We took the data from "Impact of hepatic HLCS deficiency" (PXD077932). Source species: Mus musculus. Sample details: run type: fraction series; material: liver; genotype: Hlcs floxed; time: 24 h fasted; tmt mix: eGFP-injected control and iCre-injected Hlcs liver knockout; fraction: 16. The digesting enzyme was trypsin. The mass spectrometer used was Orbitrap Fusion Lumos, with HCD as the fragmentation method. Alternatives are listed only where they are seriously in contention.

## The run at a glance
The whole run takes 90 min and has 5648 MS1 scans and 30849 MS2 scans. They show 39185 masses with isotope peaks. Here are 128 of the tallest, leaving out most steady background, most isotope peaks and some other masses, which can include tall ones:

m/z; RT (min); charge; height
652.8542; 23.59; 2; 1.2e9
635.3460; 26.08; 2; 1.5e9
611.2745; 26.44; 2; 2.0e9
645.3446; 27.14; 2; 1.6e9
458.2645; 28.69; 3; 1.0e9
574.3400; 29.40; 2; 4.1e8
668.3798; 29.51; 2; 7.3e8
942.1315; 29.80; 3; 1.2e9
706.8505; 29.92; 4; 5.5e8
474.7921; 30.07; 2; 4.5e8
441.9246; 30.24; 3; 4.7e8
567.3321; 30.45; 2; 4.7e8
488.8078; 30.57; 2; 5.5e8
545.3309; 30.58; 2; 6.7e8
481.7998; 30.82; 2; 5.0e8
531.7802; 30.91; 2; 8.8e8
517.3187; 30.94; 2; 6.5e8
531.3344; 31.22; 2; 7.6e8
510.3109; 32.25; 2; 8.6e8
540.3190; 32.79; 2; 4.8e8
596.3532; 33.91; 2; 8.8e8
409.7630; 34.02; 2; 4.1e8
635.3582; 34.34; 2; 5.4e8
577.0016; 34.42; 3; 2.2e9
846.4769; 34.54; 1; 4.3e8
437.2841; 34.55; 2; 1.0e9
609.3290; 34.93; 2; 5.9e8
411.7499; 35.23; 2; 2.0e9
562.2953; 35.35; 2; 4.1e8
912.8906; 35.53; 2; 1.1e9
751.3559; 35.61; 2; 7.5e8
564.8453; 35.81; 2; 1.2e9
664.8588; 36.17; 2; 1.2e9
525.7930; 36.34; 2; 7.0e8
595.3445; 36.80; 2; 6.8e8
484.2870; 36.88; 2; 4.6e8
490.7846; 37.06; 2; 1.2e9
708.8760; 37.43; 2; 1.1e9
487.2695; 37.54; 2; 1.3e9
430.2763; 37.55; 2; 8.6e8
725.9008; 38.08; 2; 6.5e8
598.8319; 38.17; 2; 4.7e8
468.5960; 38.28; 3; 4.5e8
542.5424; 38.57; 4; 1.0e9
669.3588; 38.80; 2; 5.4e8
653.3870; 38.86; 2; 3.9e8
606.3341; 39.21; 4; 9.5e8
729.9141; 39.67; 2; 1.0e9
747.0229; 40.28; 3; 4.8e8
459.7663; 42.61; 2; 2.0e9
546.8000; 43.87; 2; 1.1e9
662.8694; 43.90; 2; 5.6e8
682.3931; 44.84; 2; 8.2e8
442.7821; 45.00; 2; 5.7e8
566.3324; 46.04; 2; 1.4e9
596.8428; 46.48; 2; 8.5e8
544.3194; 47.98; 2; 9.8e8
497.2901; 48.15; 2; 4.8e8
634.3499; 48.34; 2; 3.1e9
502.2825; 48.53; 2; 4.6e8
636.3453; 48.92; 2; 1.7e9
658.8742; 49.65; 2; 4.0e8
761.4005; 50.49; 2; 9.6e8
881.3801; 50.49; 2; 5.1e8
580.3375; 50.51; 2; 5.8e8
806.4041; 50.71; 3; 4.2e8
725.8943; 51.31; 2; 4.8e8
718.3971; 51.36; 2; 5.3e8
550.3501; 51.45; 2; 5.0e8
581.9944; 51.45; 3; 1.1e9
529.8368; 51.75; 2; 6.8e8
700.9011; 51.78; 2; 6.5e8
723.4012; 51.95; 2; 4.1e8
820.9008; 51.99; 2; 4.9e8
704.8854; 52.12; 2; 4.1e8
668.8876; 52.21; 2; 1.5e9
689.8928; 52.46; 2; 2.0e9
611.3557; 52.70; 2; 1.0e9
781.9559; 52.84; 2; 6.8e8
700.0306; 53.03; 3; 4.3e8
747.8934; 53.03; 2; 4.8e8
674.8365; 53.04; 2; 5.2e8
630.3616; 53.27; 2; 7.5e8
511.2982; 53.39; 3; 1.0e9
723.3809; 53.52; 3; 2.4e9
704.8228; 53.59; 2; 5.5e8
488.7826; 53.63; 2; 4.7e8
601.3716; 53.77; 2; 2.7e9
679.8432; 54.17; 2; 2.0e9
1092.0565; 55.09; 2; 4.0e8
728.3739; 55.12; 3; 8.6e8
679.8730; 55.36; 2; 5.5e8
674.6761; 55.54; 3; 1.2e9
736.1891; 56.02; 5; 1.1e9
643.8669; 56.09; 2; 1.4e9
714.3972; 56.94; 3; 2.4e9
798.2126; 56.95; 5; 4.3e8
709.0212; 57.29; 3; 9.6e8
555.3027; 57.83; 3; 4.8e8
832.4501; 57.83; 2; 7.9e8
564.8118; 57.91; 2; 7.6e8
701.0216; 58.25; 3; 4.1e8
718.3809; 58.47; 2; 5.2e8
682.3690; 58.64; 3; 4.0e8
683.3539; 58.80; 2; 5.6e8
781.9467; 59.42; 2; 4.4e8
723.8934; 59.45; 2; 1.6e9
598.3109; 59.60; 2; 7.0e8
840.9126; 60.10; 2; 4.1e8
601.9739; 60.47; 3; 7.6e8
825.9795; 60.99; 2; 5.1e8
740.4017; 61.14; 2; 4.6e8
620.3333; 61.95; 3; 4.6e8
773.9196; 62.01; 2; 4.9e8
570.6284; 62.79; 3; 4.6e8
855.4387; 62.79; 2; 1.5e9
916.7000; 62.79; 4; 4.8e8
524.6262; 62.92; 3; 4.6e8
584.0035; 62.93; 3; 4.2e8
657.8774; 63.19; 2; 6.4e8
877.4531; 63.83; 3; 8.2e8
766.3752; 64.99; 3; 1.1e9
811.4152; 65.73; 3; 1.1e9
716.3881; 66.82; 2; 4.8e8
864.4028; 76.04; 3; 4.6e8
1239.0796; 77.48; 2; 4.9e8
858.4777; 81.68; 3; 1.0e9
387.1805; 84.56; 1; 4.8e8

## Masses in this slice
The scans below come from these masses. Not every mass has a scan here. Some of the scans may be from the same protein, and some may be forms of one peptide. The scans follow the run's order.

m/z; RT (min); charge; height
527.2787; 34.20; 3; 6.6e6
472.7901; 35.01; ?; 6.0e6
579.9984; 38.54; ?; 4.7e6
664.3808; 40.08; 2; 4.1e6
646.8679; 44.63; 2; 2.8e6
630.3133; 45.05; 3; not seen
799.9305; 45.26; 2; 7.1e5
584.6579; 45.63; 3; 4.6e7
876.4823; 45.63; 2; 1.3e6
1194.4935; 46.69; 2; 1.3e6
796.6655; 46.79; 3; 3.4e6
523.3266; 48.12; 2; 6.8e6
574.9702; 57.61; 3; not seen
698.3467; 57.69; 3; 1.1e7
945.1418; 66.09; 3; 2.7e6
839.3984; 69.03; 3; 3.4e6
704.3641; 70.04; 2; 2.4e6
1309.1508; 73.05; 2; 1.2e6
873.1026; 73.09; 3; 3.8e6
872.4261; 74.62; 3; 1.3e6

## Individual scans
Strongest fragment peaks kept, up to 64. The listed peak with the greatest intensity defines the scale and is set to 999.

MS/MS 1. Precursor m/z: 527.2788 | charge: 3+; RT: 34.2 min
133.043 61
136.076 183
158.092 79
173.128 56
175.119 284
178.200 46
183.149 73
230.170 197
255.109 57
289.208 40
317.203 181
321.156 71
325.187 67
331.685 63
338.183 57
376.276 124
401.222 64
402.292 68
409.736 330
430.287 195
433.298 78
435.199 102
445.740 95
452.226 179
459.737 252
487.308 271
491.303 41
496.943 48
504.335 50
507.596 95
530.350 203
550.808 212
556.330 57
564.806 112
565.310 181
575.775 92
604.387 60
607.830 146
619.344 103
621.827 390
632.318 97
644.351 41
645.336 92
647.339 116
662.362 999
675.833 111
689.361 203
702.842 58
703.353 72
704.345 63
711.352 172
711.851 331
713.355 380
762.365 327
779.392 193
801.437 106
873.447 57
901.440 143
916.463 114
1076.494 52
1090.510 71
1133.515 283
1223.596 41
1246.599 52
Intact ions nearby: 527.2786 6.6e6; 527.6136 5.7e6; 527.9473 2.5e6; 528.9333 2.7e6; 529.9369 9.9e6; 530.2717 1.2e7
Peptide: (tmt)-SIGC(cam)DRPINYR, 99%
Protein: Prostaglandin reductase-3 (Ptgr3, Q8BGC4)
Peak assignments: {"133.04": "imm C(cam)", "136.08": "imm Y", "158.09": "y1-NH3", "175.12": "y1", "230.17": "cleaved tag", "289.21": "a1", "317.20": "b1", "321.16": "y2-NH3", "325.19": "PIN internal", "331.69": "y5 2+", "338.18": "y2", "401.22": "y6-NH3 2+", "402.29": "a2", "409.74": "y6 2+", "430.29": "b2", "435.20": "y3-NH3", "452.23": "y3", "459.74": "b6 2+", "487.31": "b3", "564.81": "b8 2+", "565.31": "y4", "575.78": "y9 2+", "619.34": "a4", "621.83": "b9 2+", "632.32": "y10 2+", "645.34": "y5-NH3", "647.34": "b4", "662.36": "y5", "703.35": "b10 2+", "762.37": "b5", "801.44": "y6-NH3", "901.44": "b6-NH3", "916.46": "y7-NH3", "1076.49": "y8-NH3", "1133.52": "y9-NH3", "1246.60": "y10-NH3"}

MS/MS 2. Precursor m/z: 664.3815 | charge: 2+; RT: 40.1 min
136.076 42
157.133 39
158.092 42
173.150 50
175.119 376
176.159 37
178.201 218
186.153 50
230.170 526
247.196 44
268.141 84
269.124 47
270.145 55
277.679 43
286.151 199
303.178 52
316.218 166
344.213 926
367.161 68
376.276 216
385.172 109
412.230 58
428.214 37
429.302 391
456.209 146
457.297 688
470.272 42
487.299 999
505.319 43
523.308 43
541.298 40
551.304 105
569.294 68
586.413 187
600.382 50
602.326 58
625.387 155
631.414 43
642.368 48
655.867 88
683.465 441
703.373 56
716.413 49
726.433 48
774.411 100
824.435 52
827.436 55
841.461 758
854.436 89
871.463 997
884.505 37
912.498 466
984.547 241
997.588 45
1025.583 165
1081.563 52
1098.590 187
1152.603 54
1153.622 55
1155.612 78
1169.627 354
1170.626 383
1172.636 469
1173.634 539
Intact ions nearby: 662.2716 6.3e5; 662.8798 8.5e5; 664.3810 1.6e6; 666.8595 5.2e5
Peptide: (tmt)-NLPATDAIQR, 99%
Protein: Extracellular matrix protein 1 (Ecm1, Q61508)
Peak assignments: {"158.09": "y1-NH3", "175.12": "y1", "230.17": "cleaved tag", "270.15": "PAT internal", "286.15": "y2-NH3", "303.18": "y2", "316.22": "a1", "344.21": "b1", "385.17": "PATD internal", "428.21": "DAIQ internal", "429.30": "a2", "456.21": "PATDA internal", "457.30": "b2", "470.27": "y4-NH3", "487.30": "y4", "569.29": "PATDAI internal", "602.33": "y5", "625.39": "b4", "655.87": "prec-NH3 2+", "703.37": "y6", "726.43": "b5", "774.41": "y7", "824.44": "b6-NH3", "841.46": "b6", "854.44": "y8-NH3", "871.46": "y8", "884.51": "a7", "912.50": "b7", "984.55": "y9", "997.59": "a8", "1025.58": "b8"}

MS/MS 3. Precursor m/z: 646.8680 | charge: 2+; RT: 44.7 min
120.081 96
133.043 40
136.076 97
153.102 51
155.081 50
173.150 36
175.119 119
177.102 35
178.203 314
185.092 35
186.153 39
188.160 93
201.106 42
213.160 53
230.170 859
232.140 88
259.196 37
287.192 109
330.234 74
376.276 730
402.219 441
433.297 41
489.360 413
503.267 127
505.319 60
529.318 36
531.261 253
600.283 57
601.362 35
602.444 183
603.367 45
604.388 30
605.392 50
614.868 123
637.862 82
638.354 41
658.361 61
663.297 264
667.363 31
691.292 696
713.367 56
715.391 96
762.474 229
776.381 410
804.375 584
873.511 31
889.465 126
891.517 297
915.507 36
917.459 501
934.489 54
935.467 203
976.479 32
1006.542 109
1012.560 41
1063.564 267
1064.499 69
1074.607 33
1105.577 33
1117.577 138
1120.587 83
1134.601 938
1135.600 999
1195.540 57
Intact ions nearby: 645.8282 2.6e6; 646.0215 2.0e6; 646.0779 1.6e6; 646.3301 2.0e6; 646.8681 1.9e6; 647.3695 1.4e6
Peptide: (tmt)-GDEC(cam)ILK(tmt), 99%
Protein: Desmoplakin (Dsp, E9Q557)
Peak assignments: {"133.04": "imm C(cam)", "230.17": "cleaved tag", "259.20": "a1", "287.19": "b1", "376.28": "y1", "402.22": "b2", "489.36": "y2", "503.27": "a3", "531.26": "b3", "602.44": "y3", "637.86": "prec-H2O 2+", "638.35": "prec-NH3 2+", "663.30": "a4", "691.29": "b4", "762.47": "y4", "776.38": "a5", "804.38": "b5", "873.51": "y5-H2O", "889.47": "a6", "891.52": "y5", "917.46": "b6", "1006.54": "y6"}

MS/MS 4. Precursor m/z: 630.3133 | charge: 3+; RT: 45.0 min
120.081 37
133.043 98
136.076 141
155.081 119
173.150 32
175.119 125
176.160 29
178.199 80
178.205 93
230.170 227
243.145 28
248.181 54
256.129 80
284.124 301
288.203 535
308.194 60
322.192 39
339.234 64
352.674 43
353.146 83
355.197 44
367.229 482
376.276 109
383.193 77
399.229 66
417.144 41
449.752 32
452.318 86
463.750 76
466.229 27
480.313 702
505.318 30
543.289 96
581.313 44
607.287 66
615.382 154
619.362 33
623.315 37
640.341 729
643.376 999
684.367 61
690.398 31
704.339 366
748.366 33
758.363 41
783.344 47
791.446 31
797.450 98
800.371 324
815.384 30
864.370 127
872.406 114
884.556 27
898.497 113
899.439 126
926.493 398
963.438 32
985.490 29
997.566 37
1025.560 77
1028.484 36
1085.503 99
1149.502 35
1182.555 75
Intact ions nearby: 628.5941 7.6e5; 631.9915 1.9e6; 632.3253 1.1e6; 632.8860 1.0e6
Peptide: (tmt)-HLYPGEVC(cam)PGM(ox)DIR, 95%
Protein: Insulin receptor (Insr, P15208)
Peak assignments: {"133.04": "imm C(cam)", "136.08": "imm Y", "155.08": "PG internal", "175.12": "y1", "230.17": "cleaved tag", "284.12": "PGE internal", "288.20": "y2", "322.19": "b3 2+", "339.23": "a1", "352.67": "y6 2+", "367.23": "b1", "383.19": "PGEV internal", "399.23": "b5 2+", "417.14": "PGM(ox)D internal", "452.32": "a2", "463.75": "b6 2+", "480.31": "b2", "543.29": "y5-CH4SO", "607.29": "y5", "615.38": "a3", "640.34": "y6-CH4SO", "643.38": "b3", "704.34": "y6", "797.45": "b5", "800.37": "y7-CH4SO", "864.37": "y7", "898.50": "a6", "899.44": "y8-CH4SO", "926.49": "b6", "963.44": "y8", "997.57": "a7", "1025.56": "b7", "1028.48": "y9-CH4SO", "1085.50": "y10-CH4SO", "1149.50": "y10", "1182.56": "y11-CH4SO"}

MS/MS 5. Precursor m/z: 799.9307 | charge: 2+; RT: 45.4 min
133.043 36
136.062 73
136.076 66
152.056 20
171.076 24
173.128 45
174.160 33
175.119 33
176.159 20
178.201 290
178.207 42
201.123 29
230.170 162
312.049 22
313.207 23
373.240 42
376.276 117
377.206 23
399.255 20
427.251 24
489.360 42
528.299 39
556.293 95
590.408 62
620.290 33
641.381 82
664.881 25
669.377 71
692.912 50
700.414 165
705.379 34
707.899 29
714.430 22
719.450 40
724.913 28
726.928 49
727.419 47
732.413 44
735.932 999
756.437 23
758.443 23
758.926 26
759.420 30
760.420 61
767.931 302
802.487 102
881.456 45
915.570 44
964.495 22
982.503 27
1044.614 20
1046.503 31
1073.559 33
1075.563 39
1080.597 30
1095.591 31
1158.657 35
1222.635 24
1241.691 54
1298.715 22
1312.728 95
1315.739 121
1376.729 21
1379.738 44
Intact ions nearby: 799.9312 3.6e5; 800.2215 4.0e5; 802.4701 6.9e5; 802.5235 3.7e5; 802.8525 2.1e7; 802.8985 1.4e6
Peptide: (tmt)-M(ox)NEIM(ox)ETLK(tmt), 90%
Protein: BRCA2 and CDKN1A-interacting protein (Bccip, Q9CWI3)
Peak assignments: {"230.17": "cleaved tag", "376.28": "y1", "377.21": "b1", "427.25": "b2-CH4SO", "489.36": "y2", "556.29": "b3-CH4SO", "590.41": "y3", "620.29": "b3", "669.38": "b4-CH4SO", "719.45": "y4", "767.93": "prec-CH4SO 2+", "802.49": "y5-CH4SO", "915.57": "y6-CH4SO", "1044.61": "y7-CH4SO", "1046.50": "b7-CH4SO", "1158.66": "y8-CH4SO"}

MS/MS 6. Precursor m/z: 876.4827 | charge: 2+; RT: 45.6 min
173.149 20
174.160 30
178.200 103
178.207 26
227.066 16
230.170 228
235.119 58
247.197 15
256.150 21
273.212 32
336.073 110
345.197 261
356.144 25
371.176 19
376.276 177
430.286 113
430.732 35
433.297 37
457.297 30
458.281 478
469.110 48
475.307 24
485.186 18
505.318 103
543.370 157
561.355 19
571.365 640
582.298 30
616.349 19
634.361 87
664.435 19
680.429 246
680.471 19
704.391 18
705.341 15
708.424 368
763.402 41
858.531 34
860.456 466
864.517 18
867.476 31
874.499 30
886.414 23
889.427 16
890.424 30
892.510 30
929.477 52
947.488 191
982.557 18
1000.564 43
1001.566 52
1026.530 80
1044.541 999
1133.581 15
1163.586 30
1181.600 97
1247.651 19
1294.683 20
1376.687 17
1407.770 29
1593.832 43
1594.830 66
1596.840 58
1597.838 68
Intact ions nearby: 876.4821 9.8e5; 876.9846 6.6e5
Peptide: (tmt)-DLLHPSPEEEK(tmt), 99%
Protein: Small ribosomal subunit protein eS27 (Rps27, Q6ZWU9)
Peak assignments: {"230.17": "cleaved tag", "235.12": "HP internal", "345.20": "b1", "356.14": "PEE internal", "376.28": "y1", "430.29": "a2", "430.73": "y5 2+", "458.28": "b2", "485.19": "PEEE internal", "505.32": "y2", "543.37": "a3", "571.37": "b3", "582.30": "y8-H2O 2+", "616.35": "y3-H2O", "634.36": "y3", "680.43": "a4", "704.39": "y10 2+", "708.42": "b4", "763.40": "y4", "860.46": "y5", "864.52": "a6", "867.48": "prec-H2O 2+", "874.50": "b6-H2O", "892.51": "b6", "929.48": "y6-H2O", "947.49": "y6", "1026.53": "y7-H2O", "1044.54": "y7", "1163.59": "y8-H2O", "1181.60": "y8", "1247.65": "b9", "1294.68": "y9", "1376.69": "b10", "1407.77": "y10"}

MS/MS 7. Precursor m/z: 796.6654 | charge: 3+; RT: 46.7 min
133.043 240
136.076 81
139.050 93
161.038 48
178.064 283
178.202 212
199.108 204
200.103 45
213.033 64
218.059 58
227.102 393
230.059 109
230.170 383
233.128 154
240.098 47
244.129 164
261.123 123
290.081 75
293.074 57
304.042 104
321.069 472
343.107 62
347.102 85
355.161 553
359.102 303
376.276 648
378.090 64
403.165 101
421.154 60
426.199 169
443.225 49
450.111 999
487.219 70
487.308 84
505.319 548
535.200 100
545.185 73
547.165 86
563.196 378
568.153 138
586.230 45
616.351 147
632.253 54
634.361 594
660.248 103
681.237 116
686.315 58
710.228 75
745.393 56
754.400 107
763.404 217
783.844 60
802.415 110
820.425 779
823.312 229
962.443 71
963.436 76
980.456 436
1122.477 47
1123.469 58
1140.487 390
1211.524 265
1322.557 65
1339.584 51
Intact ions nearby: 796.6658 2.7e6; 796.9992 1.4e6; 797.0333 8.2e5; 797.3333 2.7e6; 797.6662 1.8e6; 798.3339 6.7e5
Peptide: C(cam)C(cam)ELPYPEQAC(cam)C(cam)GEEEK(tmt), 99%
Protein: Extracellular matrix protein 1 (Ecm1, Q61508)
Peak assignments: {"133.04": "a1", "136.08": "imm Y", "199.11": "PE-CO internal", "200.10": "QA internal", "218.06": "C(cam)G internal", "227.10": "PE internal", "230.17": "cleaved tag", "233.13": "PY-CO internal", "261.12": "PY internal", "290.08": "C(cam)E internal", "293.07": "a2", "321.07": "b2", "347.10": "C(cam)GE internal", "355.16": "PEQ internal", "376.28": "y1", "378.09": "C(cam)C(cam)G internal", "403.17": "C(cam)EL internal", "426.20": "PEQA internal", "450.11": "b3", "487.22": "PYPE internal", "487.31": "y2-H2O", "505.32": "y2", "535.20": "a4", "545.19": "b4-H2O", "563.20": "b4", "586.23": "PEQAC(cam) internal", "616.35": "y3-H2O", "632.25": "a5", "634.36": "y3", "660.25": "b5", "686.32": "PYPEQA internal", "745.39": "y4-H2O", "763.40": "y4", "802.42": "y5-H2O", "820.43": "y5", "823.31": "b6", "962.44": "y6-H2O", "963.44": "y6-NH3", "980.46": "y6", "1122.48": "y7-H2O", "1123.47": "y7-NH3", "1140.49": "y7", "1211.52": "y8", "1322.56": "y9-NH3", "1339.58": "y9"}

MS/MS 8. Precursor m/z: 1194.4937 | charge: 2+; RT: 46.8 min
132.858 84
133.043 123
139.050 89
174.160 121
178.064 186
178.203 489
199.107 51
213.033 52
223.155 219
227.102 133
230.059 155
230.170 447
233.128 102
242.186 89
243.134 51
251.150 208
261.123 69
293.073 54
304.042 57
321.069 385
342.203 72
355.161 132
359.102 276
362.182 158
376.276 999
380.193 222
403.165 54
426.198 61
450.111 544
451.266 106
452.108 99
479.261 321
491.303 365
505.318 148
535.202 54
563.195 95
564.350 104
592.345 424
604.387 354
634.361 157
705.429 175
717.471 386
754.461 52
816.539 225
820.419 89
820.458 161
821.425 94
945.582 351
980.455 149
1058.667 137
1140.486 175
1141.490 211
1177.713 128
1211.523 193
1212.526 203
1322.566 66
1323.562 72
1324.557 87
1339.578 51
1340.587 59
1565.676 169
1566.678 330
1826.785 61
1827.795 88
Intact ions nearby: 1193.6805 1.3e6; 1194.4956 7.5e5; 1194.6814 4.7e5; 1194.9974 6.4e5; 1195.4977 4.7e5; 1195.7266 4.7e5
Same neutral mass as scan 7, at another charge and at about the same time. Recurring here: scan 7's y1, y2, y3, y5, y6, y7, y8 and y9.
Peptide: C(cam)C(cam)ELPYPEQAC(cam)C(cam)GEEEK(tmt), 99%
Protein: Extracellular matrix protein 1 (Ecm1, Q61508)
Peak assignments: {"133.04": "a1", "230.17": "cleaved tag", "293.07": "a2", "321.07": "b2", "355.16": "PEQ internal", "376.28": "y1", "403.17": "C(cam)EL internal", "426.20": "PEQA internal", "450.11": "b3", "505.32": "y2", "535.20": "a4", "563.20": "b4", "634.36": "y3", "820.42": "y5", "821.43": "y5 13C", "980.46": "y6", "1140.49": "y7", "1141.49": "y7 13C", "1211.52": "y8", "1212.53": "y8 13C", "1322.57": "y9-NH3", "1323.56": "y9-NH3 13C", "1324.56": "y9-NH3 13C2", "1339.58": "y9", "1340.59": "y9 13C", "1565.68": "y11"}

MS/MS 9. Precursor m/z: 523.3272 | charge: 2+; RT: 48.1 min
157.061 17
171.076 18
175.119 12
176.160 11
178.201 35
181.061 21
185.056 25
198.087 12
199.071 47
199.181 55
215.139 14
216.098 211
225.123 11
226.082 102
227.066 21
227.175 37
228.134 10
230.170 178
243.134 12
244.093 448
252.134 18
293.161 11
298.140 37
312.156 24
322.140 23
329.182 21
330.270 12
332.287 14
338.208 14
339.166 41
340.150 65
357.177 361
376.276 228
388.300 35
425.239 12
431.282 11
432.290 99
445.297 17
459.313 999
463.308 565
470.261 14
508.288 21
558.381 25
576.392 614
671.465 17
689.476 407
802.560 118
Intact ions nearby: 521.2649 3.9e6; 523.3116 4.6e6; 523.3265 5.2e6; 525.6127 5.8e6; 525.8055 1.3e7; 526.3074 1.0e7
Peptide: NELLLSK(tmt), 99%
Protein: Coiled-coil domain-containing protein 93 (Ccdc93, Q7TQK5)
Peak assignments: {"199.18": "LL-CO internal", "215.14": "EL-CO internal", "216.10": "a2", "225.12": "EL-H2O internal", "226.08": "b2-H2O", "227.07": "b2-NH3", "227.18": "LL internal", "230.17": "cleaved tag", "243.13": "EL internal", "244.09": "b2", "329.18": "a3", "339.17": "b3-H2O", "340.15": "b3-NH3", "357.18": "b3", "376.28": "y1", "445.30": "y2-H2O", "463.31": "y2", "470.26": "b4", "558.38": "y3-H2O", "576.39": "y3", "671.47": "y4-H2O", "689.48": "y4", "802.56": "y5"}

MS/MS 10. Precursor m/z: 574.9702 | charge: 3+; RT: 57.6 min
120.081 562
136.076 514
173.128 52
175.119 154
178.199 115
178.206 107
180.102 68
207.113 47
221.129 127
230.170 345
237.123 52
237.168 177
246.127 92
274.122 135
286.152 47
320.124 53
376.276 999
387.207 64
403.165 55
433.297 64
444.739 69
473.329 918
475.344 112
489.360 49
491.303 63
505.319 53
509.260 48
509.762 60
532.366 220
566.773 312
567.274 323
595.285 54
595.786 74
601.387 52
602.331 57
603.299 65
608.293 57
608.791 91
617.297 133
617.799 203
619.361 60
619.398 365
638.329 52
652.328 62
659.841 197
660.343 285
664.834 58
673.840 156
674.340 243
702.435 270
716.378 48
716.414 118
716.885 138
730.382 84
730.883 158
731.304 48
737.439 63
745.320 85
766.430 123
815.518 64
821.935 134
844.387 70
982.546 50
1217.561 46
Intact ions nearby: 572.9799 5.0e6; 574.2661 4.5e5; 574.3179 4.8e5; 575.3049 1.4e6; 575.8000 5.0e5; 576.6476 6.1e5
Peptide: IC(cam)LEDNVLM(ox)SGVK(tmt), 99%
Protein: Protein FAM3C (Fam3c, Q91VU0)
Peak assignments: {"230.17": "cleaved tag", "246.13": "a2", "274.12": "b2", "376.28": "y1", "387.21": "b3", "403.17": "C(cam)LE internal", "475.34": "y2", "532.37": "y3", "601.39": "y4-H2O", "619.40": "y4", "660.34": "y10-NH3 2+", "702.44": "y5-CH4SO", "716.89": "y11-NH3 2+", "745.32": "b6", "766.43": "y5", "815.52": "y6-CH4SO", "844.39": "b7"}

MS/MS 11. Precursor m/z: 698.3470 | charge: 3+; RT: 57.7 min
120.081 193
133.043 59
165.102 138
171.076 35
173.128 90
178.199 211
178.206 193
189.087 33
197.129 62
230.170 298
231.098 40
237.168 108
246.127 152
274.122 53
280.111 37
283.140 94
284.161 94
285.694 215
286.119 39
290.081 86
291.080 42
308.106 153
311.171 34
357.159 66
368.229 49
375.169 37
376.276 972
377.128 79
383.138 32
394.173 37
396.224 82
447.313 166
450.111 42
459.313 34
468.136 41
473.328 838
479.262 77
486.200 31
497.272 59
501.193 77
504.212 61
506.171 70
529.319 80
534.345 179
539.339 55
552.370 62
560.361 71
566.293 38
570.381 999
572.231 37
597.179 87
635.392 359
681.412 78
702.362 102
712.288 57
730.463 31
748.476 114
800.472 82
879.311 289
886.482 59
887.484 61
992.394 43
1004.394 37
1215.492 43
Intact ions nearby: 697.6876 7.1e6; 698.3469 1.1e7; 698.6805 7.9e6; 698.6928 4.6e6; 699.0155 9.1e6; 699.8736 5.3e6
Peptide: FC(cam)C(cam)EPAGGLTSLTEPPK(tmt), 99%
Protein: NADH dehydrogenase [ubiquinone] flavoprotein 2, mitochondrial (Ndufv2, Q9D6J6)
Peak assignments: {"120.08": "imm F", "133.04": "imm C(cam)", "171.08": "TS-H2O internal", "189.09": "TS internal", "230.17": "cleaved tag", "231.10": "TE internal", "237.17": "y2 2+", "280.11": "a2", "283.14": "PAGG internal", "285.69": "y3 2+", "290.08": "C(cam)E internal", "308.11": "b2", "376.28": "y1", "396.22": "PAGGL internal", "450.11": "C(cam)C(cam)E internal", "468.14": "b3", "473.33": "y2", "497.27": "PAGGLT internal", "552.37": "y3-H2O", "570.38": "y3", "597.18": "b4", "681.41": "y4-H2O", "800.47": "y5", "879.31": "b8", "992.39": "b9"}

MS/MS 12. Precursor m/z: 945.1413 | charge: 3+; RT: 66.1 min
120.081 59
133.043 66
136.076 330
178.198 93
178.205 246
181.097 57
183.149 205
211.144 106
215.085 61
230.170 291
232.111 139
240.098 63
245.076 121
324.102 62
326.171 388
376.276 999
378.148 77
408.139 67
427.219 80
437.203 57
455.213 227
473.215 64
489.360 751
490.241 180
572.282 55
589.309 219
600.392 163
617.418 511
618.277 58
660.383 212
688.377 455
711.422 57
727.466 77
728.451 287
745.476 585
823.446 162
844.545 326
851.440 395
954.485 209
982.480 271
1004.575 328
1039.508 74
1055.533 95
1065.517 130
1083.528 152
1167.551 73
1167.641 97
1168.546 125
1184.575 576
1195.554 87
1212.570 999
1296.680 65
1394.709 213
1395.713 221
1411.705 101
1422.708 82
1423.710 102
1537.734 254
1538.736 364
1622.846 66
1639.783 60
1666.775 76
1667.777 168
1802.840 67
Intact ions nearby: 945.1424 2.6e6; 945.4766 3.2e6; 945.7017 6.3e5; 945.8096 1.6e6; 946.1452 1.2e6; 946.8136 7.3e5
Peptide: none found

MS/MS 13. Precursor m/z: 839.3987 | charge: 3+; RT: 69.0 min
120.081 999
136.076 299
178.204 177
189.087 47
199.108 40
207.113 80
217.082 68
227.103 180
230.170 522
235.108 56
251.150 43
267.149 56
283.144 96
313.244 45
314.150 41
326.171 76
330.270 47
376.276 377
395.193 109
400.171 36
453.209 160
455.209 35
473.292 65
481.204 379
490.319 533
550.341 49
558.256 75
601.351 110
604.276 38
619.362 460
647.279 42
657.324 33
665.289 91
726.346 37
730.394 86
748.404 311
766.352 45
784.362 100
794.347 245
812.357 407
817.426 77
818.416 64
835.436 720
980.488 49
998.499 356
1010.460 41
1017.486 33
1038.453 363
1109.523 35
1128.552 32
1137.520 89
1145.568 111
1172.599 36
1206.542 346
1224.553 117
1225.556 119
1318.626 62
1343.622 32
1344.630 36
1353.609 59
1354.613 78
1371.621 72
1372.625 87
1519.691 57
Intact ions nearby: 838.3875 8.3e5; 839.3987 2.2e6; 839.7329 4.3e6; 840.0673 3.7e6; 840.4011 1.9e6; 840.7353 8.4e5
Peptide: DDLHPSFPEVSFFYSEENK(tmt), 99%
Protein: Insulin receptor (Insr, P15208)
Peak assignments: {"120.08": "imm F", "136.08": "imm Y", "189.09": "SE-CO internal", "199.11": "PE-CO internal", "207.11": "SF-CO internal", "217.08": "SE internal", "227.10": "PE internal", "230.17": "cleaved tag", "235.11": "SF internal", "251.15": "LH internal", "326.17": "PEV internal", "376.28": "y1", "453.21": "a4", "455.21": "b8 2+", "473.29": "y2-NH3", "481.20": "b4", "490.32": "y2", "558.26": "PSFPE internal", "601.35": "y3-H2O", "619.36": "y3", "647.28": "b6-H2O", "657.32": "PSFPEV internal", "665.29": "b6", "730.39": "y4-H2O", "748.40": "y4", "784.36": "a7", "794.35": "b7-H2O", "812.36": "b7", "817.43": "y5-H2O", "818.42": "y5-NH3", "835.44": "y5", "980.49": "y6-H2O", "998.50": "y6", "1010.46": "a9", "1038.45": "b9", "1109.52": "a10", "1137.52": "b10", "1145.57": "y7", "1206.54": "b11-H2O", "1224.55": "b11", "1225.56": "b11 13C", "1343.62": "a12", "1344.63": "a12 13C", "1353.61": "b12-H2O", "1354.61": "b12-H2O 13C", "1371.62": "b12", "1372.63": "b12 13C"}

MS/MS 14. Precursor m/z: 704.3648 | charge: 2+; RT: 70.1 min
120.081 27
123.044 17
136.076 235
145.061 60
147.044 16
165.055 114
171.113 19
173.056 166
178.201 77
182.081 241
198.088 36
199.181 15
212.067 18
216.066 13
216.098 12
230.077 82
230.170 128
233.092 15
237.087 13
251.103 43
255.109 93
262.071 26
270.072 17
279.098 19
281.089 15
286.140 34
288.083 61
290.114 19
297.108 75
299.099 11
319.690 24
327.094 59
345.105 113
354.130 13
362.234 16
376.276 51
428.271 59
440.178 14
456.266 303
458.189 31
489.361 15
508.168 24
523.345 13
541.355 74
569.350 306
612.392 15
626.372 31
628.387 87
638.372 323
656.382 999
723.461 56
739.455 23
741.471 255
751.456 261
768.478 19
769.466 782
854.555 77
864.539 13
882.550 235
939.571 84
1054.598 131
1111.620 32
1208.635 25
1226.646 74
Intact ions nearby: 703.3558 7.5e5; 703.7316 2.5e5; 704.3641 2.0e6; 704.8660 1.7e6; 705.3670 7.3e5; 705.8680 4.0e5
Peptide: (tmt)-PELSLLGDGDY, 99%
Protein: Isoamyl acetate-hydrolyzing esterase 1 homolog (Iah1, Q9DB29)
Peak assignments: {"136.08": "imm Y", "145.06": "GD-CO internal", "171.11": "LG internal", "173.06": "GD internal", "182.08": "y1", "230.08": "GDG internal", "230.17": "cleaved tag", "279.10": "y2-H2O", "286.14": "LGD internal", "288.08": "DGD internal", "297.11": "y2", "345.11": "GDGD internal", "354.13": "y3", "428.27": "a2", "456.27": "b2", "508.17": "y5-H2O", "541.36": "a3", "569.35": "b3", "628.39": "a4", "638.37": "b4-H2O", "656.38": "b4", "741.47": "a5", "751.46": "b5-H2O", "769.47": "b5", "854.56": "a6", "864.54": "b6-H2O", "882.55": "b6", "939.57": "b7", "1054.60": "b8", "1111.62": "b9", "1208.64": "b10-H2O", "1226.65": "b10"}

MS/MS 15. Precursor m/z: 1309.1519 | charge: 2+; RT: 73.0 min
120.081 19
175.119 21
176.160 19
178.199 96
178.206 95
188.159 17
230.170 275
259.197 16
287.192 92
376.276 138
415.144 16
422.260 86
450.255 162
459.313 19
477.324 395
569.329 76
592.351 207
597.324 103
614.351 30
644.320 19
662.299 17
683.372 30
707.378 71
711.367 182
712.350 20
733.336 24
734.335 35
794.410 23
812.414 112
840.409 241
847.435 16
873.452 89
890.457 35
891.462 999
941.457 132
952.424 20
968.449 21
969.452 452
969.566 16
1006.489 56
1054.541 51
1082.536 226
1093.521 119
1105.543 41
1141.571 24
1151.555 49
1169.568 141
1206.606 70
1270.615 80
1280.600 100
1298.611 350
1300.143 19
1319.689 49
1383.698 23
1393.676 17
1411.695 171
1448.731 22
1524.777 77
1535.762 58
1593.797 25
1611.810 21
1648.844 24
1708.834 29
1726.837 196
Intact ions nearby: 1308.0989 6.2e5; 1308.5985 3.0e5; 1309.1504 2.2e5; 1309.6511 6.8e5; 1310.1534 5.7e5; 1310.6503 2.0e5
Peptide: (tmt)-GYFNEELSEILSDPSDDTK(tmt), 99%
Protein: Desmoplakin (Dsp, E9Q557)
Peak assignments: {"120.08": "imm F", "230.17": "cleaved tag", "259.20": "a1", "287.19": "b1", "376.28": "y1", "415.14": "DPSD internal", "422.26": "a2", "450.26": "b2", "459.31": "y2-H2O", "477.32": "y2", "569.33": "a3", "592.35": "y3", "597.32": "b3", "683.37": "a4", "707.38": "y4", "711.37": "b4", "794.41": "y5", "812.41": "a5", "840.41": "b5", "873.45": "y6-H2O", "891.46": "y6", "941.46": "a6", "952.42": "b6-NH3", "969.45": "b6", "1006.49": "y7", "1054.54": "a7", "1082.54": "b7", "1093.52": "y8", "1141.57": "a8", "1151.56": "b8-H2O", "1169.57": "b8", "1206.61": "y9", "1270.62": "a9", "1280.60": "b9-H2O", "1298.61": "b9", "1300.14": "prec-H2O 2+", "1319.69": "y10", "1383.70": "a10", "1393.68": "b10-H2O", "1411.70": "b10", "1448.73": "y11", "1524.78": "b11", "1535.76": "y12", "1593.80": "b12-H2O", "1611.81": "b12", "1648.84": "y13", "1708.83": "b13-H2O", "1726.84": "b13"}

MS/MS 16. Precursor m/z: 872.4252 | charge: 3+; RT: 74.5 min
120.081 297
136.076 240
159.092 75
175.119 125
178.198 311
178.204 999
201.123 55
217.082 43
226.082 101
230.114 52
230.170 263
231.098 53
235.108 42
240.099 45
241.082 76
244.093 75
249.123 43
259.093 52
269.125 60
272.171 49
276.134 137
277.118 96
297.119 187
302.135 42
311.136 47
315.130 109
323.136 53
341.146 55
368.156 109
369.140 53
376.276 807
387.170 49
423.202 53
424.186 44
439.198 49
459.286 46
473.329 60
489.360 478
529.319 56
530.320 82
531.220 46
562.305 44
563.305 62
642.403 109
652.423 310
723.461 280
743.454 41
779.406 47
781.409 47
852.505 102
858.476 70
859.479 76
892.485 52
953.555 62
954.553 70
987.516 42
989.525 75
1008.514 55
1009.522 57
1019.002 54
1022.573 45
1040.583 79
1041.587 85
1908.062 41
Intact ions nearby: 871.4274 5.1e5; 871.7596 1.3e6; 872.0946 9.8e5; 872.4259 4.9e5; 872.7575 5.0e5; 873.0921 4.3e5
Peptide: ENAAYFQFFEEAQSTEAYLK(tmt), 90%
Protein: Desmoplakin (Dsp, E9Q557)
Peak assignments: {"120.08": "imm F", "136.08": "imm Y", "226.08": "b2-H2O", "230.17": "cleaved tag", "231.10": "TE internal", "235.11": "AY internal", "241.08": "EE-H2O internal", "244.09": "b2", "249.12": "FE-CO internal", "259.09": "EE internal", "276.13": "FQ internal", "277.12": "FE internal", "297.12": "b3-H2O", "302.14": "TEA internal", "315.13": "b3", "368.16": "b4-H2O", "369.14": "b4-NH3", "376.28": "y1", "423.20": "FQF internal", "424.19": "FFE internal", "439.20": "YFQ internal", "489.36": "y2", "531.22": "b5-H2O", "652.42": "y3", "723.46": "y4", "852.51": "y5", "953.56": "y6", "954.55": "y6 13C", "1022.57": "y7-H2O", "1040.58": "y7", "1041.59": "y7 13C"}

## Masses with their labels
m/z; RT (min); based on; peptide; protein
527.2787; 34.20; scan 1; (tmt)-SIGC(cam)DRPINYR; Ptgr3
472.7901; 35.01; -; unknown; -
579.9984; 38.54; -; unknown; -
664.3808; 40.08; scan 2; (tmt)-NLPATDAIQR; Ecm1
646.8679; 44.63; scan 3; (tmt)-GDEC(cam)ILK(tmt); Dsp
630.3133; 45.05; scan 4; (tmt)-HLYPGEVC(cam)PGM(ox)DIR; Insr
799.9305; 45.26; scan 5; (tmt)-M(ox)NEIM(ox)ETLK(tmt); Bccip
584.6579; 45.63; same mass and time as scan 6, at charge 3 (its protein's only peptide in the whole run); (tmt)-DLLHPSPEEEK(tmt); Rps27 (rests on one peptide)
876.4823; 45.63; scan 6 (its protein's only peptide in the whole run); (tmt)-DLLHPSPEEEK(tmt); Rps27 (rests on one peptide)
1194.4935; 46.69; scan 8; C(cam)C(cam)ELPYPEQAC(cam)C(cam)GEEEK(tmt); Ecm1
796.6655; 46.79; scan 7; C(cam)C(cam)ELPYPEQAC(cam)C(cam)GEEEK(tmt); Ecm1
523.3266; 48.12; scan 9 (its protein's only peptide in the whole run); NELLLSK(tmt); Ccdc93 (rests on one peptide)
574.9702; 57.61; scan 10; IC(cam)LEDNVLM(ox)SGVK(tmt); Fam3c
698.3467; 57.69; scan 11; FC(cam)C(cam)EPAGGLTSLTEPPK(tmt); Ndufv2
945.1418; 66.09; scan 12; unknown; -
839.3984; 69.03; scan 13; DDLHPSFPEVSFFYSEENK(tmt); Insr
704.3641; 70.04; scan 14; (tmt)-PELSLLGDGDY; Iah1
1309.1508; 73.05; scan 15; (tmt)-GYFNEELSEILSDPSDDTK(tmt); Dsp
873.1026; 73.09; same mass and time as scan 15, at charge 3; (tmt)-GYFNEELSEILSDPSDDTK(tmt); Dsp
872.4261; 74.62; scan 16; ENAAYFQFFEEAQSTEAYLK(tmt); Dsp

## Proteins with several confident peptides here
- Scans 2, 7 and 8: 2 peptides of Extracellular matrix protein 1 (Ecm1, Q61508). These scans cover residues 343-352 and 468-484 of its 559 residues.
- Scans 3, 15 and 16: 3 peptides of Desmoplakin (Dsp, E9Q557). These scans cover residues 386-405, 491-497 and 2407-2425 of its 2883 residues.
- Scans 4 and 13: 2 peptides of Insulin receptor (Insr, P15208). These scans cover residues 28-41 and 1282-1300 of its 1372 residues.